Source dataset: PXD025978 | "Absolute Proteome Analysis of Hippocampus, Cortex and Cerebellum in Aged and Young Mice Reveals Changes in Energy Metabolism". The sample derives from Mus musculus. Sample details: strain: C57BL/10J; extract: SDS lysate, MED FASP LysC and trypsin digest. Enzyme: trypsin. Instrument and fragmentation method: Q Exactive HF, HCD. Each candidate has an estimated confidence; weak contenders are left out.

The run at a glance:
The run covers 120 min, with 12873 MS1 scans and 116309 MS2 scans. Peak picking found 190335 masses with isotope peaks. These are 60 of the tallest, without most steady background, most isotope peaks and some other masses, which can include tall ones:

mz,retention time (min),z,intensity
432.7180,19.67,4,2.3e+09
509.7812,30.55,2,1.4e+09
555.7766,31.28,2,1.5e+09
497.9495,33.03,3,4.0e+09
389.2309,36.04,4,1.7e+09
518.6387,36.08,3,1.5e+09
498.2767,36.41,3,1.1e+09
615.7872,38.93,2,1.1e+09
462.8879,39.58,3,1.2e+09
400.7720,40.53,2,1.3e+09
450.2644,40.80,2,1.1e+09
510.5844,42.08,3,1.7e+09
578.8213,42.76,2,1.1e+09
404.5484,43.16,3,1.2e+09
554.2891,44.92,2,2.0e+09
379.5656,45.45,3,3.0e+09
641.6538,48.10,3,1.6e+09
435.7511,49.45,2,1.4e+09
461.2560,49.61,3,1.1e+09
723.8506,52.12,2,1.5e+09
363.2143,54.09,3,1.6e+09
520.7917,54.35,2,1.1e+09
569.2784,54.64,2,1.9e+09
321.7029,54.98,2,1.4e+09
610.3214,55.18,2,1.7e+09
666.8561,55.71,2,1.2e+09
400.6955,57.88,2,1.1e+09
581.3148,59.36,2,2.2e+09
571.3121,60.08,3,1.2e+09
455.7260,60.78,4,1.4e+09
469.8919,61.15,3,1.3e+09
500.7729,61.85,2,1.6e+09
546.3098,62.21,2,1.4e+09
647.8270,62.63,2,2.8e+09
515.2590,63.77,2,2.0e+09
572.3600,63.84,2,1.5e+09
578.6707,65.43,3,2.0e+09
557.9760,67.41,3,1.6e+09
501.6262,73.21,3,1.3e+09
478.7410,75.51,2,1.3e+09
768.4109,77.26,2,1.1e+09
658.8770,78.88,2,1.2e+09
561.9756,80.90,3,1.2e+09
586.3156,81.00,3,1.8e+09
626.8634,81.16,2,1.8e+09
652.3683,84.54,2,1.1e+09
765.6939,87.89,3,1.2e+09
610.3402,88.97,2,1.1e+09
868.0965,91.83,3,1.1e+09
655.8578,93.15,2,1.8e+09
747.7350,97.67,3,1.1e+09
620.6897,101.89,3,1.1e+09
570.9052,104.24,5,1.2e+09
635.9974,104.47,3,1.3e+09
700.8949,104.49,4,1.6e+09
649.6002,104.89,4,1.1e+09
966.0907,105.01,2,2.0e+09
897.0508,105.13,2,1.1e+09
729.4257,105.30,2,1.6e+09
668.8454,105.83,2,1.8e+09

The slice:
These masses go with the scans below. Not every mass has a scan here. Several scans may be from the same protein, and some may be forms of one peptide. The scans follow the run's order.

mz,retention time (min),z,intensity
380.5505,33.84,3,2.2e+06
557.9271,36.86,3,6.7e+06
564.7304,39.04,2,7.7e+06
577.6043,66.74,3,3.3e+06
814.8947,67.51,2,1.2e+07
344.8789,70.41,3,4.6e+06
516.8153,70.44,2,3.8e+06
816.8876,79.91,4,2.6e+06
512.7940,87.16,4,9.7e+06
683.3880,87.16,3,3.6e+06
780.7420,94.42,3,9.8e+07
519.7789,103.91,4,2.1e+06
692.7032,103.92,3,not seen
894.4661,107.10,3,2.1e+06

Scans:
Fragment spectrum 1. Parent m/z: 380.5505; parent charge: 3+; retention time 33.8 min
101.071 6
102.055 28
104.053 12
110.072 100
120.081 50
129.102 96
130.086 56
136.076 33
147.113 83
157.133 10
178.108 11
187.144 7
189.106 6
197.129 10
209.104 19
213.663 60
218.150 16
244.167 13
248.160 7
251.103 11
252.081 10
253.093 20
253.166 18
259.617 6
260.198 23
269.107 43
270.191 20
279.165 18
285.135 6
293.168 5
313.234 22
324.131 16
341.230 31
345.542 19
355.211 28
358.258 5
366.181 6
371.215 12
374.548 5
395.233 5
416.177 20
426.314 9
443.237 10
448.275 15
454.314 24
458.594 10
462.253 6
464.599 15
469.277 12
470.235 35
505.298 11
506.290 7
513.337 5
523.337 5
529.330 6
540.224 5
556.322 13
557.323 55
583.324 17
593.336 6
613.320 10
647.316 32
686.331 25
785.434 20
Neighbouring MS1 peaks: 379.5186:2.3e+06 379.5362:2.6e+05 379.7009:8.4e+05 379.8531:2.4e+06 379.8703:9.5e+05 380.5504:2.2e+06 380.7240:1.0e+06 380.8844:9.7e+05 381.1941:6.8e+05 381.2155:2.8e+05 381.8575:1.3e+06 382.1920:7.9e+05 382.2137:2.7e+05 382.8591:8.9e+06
Best match: LRAICLDHAK
Chance of being right: 0.99
Other possibilities: -
Protein: Ubiquitin carboxyl-terminal hydrolase 9X (Usp9x, P70398)
Assignments: 110.07: immonium H, 129.10: y_1-H2O, 130.09: y_1-NH3, 147.11: y_1, 178.11: y_3++, 209.10: internal-HA, 218.15: y_2, 253.09: internal-DH, 253.17: b_2-NH3, 270.19: b_2, 279.17: b_5++, 313.23: a_3, 324.13: internal-DHA, 341.23: b_3, 355.21: y_3, 374.55: parent-H2O+++, 454.31: b_4, 470.24: y_4, 529.33: a_5, 557.32: b_5, 583.32: y_5, 686.33: y_6, 785.43: b_7

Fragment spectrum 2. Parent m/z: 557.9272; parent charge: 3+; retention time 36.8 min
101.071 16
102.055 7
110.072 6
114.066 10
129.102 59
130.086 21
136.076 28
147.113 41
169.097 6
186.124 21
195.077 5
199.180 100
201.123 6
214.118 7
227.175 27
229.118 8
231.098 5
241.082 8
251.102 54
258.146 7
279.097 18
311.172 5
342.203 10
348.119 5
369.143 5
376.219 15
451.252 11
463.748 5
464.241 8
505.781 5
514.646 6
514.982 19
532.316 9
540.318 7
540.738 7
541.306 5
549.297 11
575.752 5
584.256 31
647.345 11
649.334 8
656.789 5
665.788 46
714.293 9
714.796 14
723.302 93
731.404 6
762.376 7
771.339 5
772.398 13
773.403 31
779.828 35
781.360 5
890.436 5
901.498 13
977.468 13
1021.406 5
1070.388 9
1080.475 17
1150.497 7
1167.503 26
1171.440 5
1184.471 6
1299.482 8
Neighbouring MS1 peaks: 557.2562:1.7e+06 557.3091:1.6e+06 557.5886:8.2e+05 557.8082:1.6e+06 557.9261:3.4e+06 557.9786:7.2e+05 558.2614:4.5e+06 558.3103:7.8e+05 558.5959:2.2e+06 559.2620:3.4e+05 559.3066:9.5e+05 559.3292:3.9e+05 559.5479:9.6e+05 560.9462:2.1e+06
Best match: ILDYSCSQDRDTQK
Chance of being right: 0.99
Other possibilities: -
Protein: Ubiquitin carboxyl-terminal hydrolase 9X (Usp9x, P70398) (or a close relative)
Assignments: 101.07: immonium Q, 129.10: y_1-H2O, 130.09: y_1-NH3, 136.08: immonium Y, 147.11: y_1, 199.18: a_2, 201.12: internal-LD-CO, 227.18: b_2, 229.12: internal-LD, 251.10: internal-YS, 258.15: y_2-NH3, 279.10: internal-DY, 342.20: b_3, 376.22: y_3, 540.74: y_9++, 584.26: y_10++, 647.35: y_5, 656.79: y_11-H2O++, 665.79: y_11++, 714.29: y_12-H2O++, 714.80: y_12-NH3++, 723.30: y_12++, 762.38: y_6, 771.34: y_13-NH3++, 890.44: y_7, 977.47: y_8, 1080.48: y_9, 1167.50: y_10

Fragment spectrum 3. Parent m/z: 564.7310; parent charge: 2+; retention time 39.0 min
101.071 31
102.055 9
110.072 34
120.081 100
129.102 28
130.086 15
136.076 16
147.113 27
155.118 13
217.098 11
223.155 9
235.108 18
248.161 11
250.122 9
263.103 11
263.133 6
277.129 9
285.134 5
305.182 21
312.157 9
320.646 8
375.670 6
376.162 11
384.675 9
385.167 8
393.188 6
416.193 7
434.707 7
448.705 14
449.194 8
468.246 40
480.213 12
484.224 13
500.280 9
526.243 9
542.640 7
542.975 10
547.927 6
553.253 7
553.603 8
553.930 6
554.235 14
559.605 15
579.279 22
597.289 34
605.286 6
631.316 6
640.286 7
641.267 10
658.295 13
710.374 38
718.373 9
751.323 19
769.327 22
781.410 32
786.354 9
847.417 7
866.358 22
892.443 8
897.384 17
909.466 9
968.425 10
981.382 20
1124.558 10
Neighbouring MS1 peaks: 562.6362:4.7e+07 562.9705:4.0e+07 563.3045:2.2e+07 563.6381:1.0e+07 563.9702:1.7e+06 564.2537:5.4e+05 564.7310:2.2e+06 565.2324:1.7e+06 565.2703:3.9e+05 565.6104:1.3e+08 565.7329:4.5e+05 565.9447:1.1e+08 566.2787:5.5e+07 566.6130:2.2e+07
Best match: FDDGDVTECK
Chance of being right: 0.99
Other possibilities: -
Protein: Ubiquitin carboxyl-terminal hydrolase 9X (Usp9x, P70398) (or a close relative)
Assignments: 102.06: immonium E, 120.08: immonium F, 129.10: y_1-H2O, 130.09: y_1-NH3, 147.11: y_1, 235.11: a_2, 250.12: y_2, 263.10: b_2, 480.21: y_4, 579.28: y_5, 751.32: y_7, 866.36: y_8, 981.38: y_9

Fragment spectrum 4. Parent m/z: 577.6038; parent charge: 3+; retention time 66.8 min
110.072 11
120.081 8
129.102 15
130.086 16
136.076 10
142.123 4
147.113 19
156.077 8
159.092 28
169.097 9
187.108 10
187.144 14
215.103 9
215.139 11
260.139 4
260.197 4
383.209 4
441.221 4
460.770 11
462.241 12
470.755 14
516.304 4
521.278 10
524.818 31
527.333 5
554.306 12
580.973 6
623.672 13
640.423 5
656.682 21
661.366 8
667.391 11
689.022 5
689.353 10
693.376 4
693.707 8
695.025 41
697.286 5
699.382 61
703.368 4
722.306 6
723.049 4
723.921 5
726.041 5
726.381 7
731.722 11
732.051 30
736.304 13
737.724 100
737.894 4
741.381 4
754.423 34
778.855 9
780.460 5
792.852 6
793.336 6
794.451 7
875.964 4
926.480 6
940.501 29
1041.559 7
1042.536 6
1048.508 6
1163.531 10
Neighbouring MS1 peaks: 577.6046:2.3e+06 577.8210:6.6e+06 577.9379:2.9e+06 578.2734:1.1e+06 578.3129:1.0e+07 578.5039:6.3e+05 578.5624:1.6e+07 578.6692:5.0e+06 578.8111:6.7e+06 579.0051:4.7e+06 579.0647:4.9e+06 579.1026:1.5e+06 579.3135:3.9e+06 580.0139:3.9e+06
Best match: RFDYDWERECAIK
Chance of being right: 0.90
Other possibilities: -
Protein: Ubiquitin carboxyl-terminal hydrolase 9X (Usp9x, P70398) (or a close relative)
Assignments: 120.08: immonium F, 129.10: y_1-H2O, 130.09: y_1-NH3, 136.08: immonium Y, 147.11: y_1, 159.09: immonium W, 260.20: y_2, 697.29: b_5, 736.30: b_11++, 778.86: y_12-H2O++, 792.85: b_12++

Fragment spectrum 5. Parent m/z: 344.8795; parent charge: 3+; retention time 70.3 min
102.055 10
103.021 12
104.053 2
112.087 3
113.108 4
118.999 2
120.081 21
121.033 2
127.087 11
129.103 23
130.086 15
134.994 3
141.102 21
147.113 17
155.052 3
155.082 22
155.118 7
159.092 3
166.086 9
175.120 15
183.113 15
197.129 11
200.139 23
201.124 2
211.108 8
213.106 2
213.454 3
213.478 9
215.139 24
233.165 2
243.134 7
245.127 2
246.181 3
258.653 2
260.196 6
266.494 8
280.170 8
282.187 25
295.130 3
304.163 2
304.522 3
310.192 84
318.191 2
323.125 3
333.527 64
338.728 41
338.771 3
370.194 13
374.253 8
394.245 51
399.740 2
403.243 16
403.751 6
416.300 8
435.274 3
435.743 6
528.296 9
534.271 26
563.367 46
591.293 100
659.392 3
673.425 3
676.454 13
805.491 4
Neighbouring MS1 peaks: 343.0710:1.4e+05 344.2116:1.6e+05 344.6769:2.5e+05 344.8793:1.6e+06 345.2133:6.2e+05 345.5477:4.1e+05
Best match: NLEIFRLK
Chance of being right: 0.99
Other possibilities: -
Protein: Ubiquitin carboxyl-terminal hydrolase 9X (Usp9x, P70398)
Assignments: 102.06: immonium E, 112.09: immonium R-NH3, 120.08: immonium F, 129.10: y_1-H2O, 130.09: y_1-NH3, 147.11: y_1, 200.14: a_2, 211.11: b_2-NH3, 260.20: y_2, 282.19: y_4++, 338.73: y_5++, 394.25: y_6-H2O++, 403.24: y_6++, 416.30: y_3, 563.37: y_4, 676.45: y_5, 805.49: y_6

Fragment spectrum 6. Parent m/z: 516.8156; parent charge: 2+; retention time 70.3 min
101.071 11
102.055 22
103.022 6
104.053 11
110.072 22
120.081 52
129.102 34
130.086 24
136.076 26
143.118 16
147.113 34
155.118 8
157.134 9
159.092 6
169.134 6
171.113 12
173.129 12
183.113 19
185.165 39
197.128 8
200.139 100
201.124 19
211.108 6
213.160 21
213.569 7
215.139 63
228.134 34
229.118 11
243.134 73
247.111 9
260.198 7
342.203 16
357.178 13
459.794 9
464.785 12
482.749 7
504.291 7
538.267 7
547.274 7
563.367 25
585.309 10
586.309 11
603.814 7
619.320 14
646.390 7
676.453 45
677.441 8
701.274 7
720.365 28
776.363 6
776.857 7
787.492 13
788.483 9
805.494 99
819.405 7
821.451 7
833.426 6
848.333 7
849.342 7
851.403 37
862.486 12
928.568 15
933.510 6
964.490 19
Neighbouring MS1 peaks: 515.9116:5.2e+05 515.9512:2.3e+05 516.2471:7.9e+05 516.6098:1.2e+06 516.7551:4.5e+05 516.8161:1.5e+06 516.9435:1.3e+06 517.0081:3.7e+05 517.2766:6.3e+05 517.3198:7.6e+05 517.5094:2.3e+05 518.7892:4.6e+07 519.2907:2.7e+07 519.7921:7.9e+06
The same neutral mass as scan 5, in a different charge state and at about the same time. Shared peaks include that scan's y_1, y_2, y_4, y_5 and y_6.
Best match: NLEIFRLK
Chance of being right: 0.99
Other possibilities: -
Protein: Ubiquitin carboxyl-terminal hydrolase 9X (Usp9x, P70398)
Assignments: 102.06: immonium E, 120.08: immonium F, 129.10: y_1-H2O, 130.09: y_1-NH3, 147.11: y_1, 200.14: a_2, 211.11: b_2-NH3, 228.13: b_2, 260.20: y_2, 357.18: b_3, 459.79: y_7++, 563.37: y_4, 676.45: y_5, 787.49: y_6-H2O, 805.49: y_6

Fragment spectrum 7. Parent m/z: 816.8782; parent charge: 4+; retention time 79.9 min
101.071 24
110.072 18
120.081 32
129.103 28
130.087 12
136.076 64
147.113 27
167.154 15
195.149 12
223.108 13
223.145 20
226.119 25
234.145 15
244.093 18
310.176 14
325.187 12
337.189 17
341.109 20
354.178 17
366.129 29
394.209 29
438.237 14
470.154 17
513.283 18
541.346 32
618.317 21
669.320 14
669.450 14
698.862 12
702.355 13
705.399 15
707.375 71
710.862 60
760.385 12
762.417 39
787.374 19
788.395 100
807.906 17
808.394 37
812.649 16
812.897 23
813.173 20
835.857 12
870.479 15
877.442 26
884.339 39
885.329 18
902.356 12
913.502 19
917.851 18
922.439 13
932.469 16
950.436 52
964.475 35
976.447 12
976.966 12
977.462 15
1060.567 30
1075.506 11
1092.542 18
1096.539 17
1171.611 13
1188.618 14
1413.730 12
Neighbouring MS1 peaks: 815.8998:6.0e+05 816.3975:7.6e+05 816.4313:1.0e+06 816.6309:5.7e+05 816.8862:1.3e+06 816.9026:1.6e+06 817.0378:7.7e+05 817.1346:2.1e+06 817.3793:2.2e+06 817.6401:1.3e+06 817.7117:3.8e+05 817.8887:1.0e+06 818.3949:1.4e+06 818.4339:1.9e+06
Best match: QDNESNVDPRDDVFGYPQQFEDKPPLSK
Chance of being right: 0.90
Other possibilities: -
Protein: Ubiquitin carboxyl-terminal hydrolase 9X (Usp9x, P70398)
Assignments: 101.07: a_1, 120.08: immonium F, 129.10: y_1-H2O, 130.09: y_1-NH3, 136.08: immonium Y, 147.11: y_1, 226.12: internal-PQ, 234.15: y_2, 244.09: b_2, 341.11: b_3-NH3, 354.18: internal-PQQ, 438.24: internal-DKPP, 470.15: b_4-NH3, 698.86: y_12-NH3++, 707.38: y_12++, 788.40: y_20+++, 835.86: b_15-H2O++, 884.34: b_8-H2O, 885.33: b_8-NH3, 902.36: b_8, 913.50: y_8, 1060.57: y_9, 1171.61: y_10-NH3, 1188.62: y_10, 1413.73: y_12

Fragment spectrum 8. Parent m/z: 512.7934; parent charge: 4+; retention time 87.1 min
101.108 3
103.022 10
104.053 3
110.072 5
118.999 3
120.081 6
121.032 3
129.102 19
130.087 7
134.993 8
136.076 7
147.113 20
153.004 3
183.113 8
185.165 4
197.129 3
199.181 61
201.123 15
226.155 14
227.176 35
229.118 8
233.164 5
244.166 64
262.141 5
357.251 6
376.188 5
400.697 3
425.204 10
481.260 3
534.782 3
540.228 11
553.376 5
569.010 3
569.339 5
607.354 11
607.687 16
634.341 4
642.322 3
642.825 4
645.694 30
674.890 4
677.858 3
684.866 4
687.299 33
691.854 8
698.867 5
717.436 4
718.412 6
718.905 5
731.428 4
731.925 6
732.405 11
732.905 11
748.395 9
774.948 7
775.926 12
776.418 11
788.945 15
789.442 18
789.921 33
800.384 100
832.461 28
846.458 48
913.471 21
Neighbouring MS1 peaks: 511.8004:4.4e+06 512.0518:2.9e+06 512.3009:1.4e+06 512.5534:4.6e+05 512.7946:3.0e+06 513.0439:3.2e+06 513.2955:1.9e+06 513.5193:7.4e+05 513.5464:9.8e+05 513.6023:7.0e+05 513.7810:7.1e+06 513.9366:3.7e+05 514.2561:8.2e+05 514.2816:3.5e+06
Best match: LDDMINRPRWVVPVLPK
Chance of being right: 0.99
Other possibilities: -
Protein: Ubiquitin carboxyl-terminal hydrolase 9X (Usp9x, P70398)
Assignments: 101.11: immonium K, 104.05: immonium M, 129.10: y_1-H2O, 130.09: y_1-NH3, 147.11: y_1, 201.12: a_2, 226.16: y_2-H2O, 229.12: b_2, 244.17: y_2, 357.25: y_3, 553.38: y_5, 569.01: y_14+++, 569.34: y_14+++ isotope, 607.35: y_15+++, 607.69: y_15+++ isotope, 645.69: y_16+++, 698.87: b_11++, 748.40: b_12++, 846.46: b_14++
Looks chimeric with: LLLFDYDK (2+), giving 227.18: b_2, 262.14: y_2, 425.20: y_3, 540.23: y_4, 687.30: y_5, 800.38: y_6, 913.47: y_7

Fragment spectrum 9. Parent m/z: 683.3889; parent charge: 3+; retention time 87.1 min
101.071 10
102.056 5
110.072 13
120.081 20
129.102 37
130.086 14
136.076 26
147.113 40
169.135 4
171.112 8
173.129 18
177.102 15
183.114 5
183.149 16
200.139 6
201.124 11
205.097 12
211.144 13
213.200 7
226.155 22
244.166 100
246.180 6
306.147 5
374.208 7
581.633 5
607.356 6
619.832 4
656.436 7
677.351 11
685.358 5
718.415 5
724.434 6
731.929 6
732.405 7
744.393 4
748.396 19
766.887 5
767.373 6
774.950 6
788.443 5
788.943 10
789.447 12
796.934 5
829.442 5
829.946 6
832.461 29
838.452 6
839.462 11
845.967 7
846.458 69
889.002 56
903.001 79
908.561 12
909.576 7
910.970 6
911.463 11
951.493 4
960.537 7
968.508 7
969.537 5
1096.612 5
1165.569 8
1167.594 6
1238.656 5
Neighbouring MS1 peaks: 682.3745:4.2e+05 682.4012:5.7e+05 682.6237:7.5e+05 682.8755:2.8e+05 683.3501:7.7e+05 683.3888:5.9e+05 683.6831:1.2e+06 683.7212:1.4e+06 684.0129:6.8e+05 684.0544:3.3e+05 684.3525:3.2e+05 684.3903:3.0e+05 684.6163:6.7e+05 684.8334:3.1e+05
Same neutral mass as scan 8, at another charge and at about the same time. Shared peaks include scan 8's b_12++, b_14++, y_1 and y_2.
Best match: LDDMINRPRWVVPVLPK
Chance of being right: 0.90
Other possibilities: -
Protein: Ubiquitin carboxyl-terminal hydrolase 9X (Usp9x, P70398)
Assignments: 129.10: y_1-H2O, 130.09: y_1-NH3, 147.11: y_1, 201.12: a_2, 226.16: y_2-H2O, 244.17: y_2, 748.40: b_12++, 846.46: b_14++, 903.00: b_15++

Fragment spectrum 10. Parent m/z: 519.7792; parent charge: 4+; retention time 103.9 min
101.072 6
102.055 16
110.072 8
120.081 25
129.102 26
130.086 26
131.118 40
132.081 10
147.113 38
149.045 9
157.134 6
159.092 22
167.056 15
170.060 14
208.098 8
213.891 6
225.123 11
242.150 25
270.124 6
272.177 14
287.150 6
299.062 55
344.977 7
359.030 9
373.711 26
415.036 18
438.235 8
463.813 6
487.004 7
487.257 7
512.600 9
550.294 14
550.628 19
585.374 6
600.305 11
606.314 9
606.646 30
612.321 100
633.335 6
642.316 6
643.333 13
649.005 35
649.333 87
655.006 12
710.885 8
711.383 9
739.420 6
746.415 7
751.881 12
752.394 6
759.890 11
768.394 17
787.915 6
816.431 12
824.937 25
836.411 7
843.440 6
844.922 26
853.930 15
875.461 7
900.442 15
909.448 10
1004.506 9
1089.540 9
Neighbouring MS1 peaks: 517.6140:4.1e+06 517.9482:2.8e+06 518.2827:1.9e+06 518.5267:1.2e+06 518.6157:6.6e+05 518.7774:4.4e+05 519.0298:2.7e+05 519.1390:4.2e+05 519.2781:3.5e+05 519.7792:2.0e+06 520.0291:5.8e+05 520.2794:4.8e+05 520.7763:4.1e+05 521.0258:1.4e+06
Best match: IQWIDRFIEELRTNDK
Chance of being right: 0.99
Other possibilities: -
Protein: Ubiquitin carboxyl-terminal hydrolase 9X (Usp9x, P70398)
Assignments: 101.07: immonium Q, 102.06: immonium E, 120.08: immonium F, 129.10: y_1-H2O, 130.09: y_1-NH3, 147.11: y_1, 159.09: immonium W, 225.12: b_2-NH3, 242.15: b_2, 373.71: y_6++, 438.24: y_7++, 512.60: y_12+++, 550.29: y_13+++, 550.63: y_13+++ isotope, 612.32: y_14+++, 633.34: y_5, 655.01: y_15+++, 710.89: y_11++, 711.38: y_11++ isotope, 746.42: y_6, 759.89: y_12-NH3++, 768.39: y_12++, 816.43: y_13-NH3++, 824.94: y_13++, 875.46: y_7, 1004.51: y_8

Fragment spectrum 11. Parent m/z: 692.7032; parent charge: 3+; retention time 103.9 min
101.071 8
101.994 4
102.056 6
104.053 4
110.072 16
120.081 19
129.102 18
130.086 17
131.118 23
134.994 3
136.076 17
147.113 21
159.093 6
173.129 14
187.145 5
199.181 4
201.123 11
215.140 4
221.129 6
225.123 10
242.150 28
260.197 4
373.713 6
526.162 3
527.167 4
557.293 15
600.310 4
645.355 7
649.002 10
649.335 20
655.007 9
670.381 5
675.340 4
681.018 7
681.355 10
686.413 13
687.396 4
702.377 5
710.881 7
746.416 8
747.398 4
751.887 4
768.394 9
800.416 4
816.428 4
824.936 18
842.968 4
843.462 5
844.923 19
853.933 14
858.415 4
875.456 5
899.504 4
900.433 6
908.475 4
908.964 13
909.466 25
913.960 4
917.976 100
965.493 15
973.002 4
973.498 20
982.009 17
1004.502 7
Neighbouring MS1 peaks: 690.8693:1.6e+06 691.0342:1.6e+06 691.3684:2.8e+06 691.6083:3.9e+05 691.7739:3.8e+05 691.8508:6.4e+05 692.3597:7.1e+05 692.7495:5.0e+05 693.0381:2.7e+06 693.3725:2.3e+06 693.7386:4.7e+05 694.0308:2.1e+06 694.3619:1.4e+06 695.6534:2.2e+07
The same neutral mass as scan 10, at another charge and at about the same time. Shared peaks include scan 10's y_6, y_6++, y_7, y_8, y_11++, y_12++, y_13++ and y_15+++.
Best match: IQWIDRFIEELRTNDK
Chance of being right: 0.99
Other possibilities: -
Protein: Ubiquitin carboxyl-terminal hydrolase 9X (Usp9x, P70398)
Assignments: 101.07: immonium Q, 102.06: immonium E, 120.08: immonium F, 129.10: y_1-H2O, 130.09: y_1-NH3, 147.11: y_1, 159.09: immonium W, 225.12: b_2-NH3, 242.15: b_2, 373.71: y_6++, 655.01: y_15+++, 710.88: y_11++, 746.42: y_6, 768.39: y_12++, 816.43: y_13-NH3++, 824.94: y_13++, 875.46: y_7, 908.96: y_14-H2O++, 909.47: y_14-NH3++, 917.98: y_14++, 965.49: b_15++, 973.00: y_15-H2O++, 973.50: y_15-NH3++, 982.01: y_15++, 1004.50: y_8

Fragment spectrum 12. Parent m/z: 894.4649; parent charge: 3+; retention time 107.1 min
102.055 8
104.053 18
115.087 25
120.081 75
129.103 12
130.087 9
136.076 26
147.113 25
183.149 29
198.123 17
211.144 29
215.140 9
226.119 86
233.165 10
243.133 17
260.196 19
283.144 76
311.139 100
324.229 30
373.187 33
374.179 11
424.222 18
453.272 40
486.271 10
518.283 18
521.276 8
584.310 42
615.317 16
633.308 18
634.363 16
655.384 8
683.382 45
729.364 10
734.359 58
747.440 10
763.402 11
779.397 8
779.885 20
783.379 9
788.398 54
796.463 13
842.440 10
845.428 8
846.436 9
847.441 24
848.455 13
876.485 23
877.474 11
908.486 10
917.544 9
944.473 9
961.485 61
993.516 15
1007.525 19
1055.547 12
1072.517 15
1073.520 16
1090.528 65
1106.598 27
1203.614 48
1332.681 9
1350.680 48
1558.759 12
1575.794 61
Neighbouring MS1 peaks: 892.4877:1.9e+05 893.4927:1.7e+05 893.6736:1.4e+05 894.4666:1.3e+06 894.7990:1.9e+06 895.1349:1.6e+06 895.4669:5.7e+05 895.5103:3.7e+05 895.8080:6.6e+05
Best match: YFLPIIEMVPQFLENLTDEELK
Chance of being right: 0.99
Other possibilities: -
Protein: Ubiquitin carboxyl-terminal hydrolase 9X (Usp9x, P70398)
Assignments: 102.06: immonium E, 104.05: immonium M, 120.08: immonium F, 129.10: y_1-H2O, 130.09: y_1-NH3, 136.08: immonium Y, 147.11: y_1, 183.15: internal-LP-CO, 198.12: internal-PQ-CO, 211.14: internal-LP, 215.14: internal-LT, 226.12: internal-PQ, 243.13: internal-IE, 260.20: y_2, 283.14: a_2, 311.14: b_2, 324.23: internal-LPI, 373.19: internal-PQF, 424.22: b_3, 453.27: internal-PIIE, 486.27: internal-PQFL, 518.28: y_4, 521.28: b_4, 584.31: internal-PIIEM, 615.32: internal-PQFLE, 633.31: y_5, 634.36: b_5, 683.38: internal-PIIEMV, 734.36: y_6, 747.44: b_6, 779.40: y_13-H2O++, 779.89: y_13-NH3++, 788.40: y_13++, 847.44: y_7, 876.49: b_7, 961.49: y_8, 1007.53: b_8, 1072.52: y_9-H2O, 1073.52: y_9-H2O isotope, 1090.53: y_9, 1106.60: b_9, 1203.61: y_10, 1332.68: y_11-H2O, 1350.68: y_11, 1558.76: y_13-NH3, 1575.79: y_13

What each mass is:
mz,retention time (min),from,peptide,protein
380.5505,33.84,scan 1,LRAICLDHAK,Usp9x
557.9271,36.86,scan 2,ILDYSCSQDRDTQK,Usp9x (or a close relative)
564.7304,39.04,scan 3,FDDGDVTECK,Usp9x (or a close relative)
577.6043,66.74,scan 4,RFDYDWERECAIK,Usp9x (or a close relative)
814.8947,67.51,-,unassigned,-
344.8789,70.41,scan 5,NLEIFRLK,Usp9x
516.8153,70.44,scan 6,NLEIFRLK,Usp9x
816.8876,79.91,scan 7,QDNESNVDPRDDVFGYPQQFEDKPPLSK,Usp9x
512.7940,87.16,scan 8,LDDMINRPRWVVPVLPK,Usp9x
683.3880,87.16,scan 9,LDDMINRPRWVVPVLPK,Usp9x
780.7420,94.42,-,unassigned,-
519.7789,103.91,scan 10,IQWIDRFIEELRTNDK,Usp9x
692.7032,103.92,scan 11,IQWIDRFIEELRTNDK,Usp9x
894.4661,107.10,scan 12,YFLPIIEMVPQFLENLTDEELK,Usp9x

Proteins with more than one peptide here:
- Scans 1, 2, 3, 4, 5, 6, 7, 8, 9, 10, 11 and 12: 9 peptides of Ubiquitin carboxyl-terminal hydrolase 9X (Usp9x, P70398). These scans cover residues 75-91, 274-295, 330-337, 535-564, 1057-1066, 1605-1632, 1799-1811 and 1900-1909 of its 2559 residues. 3 of the peptides could also come from a close relative.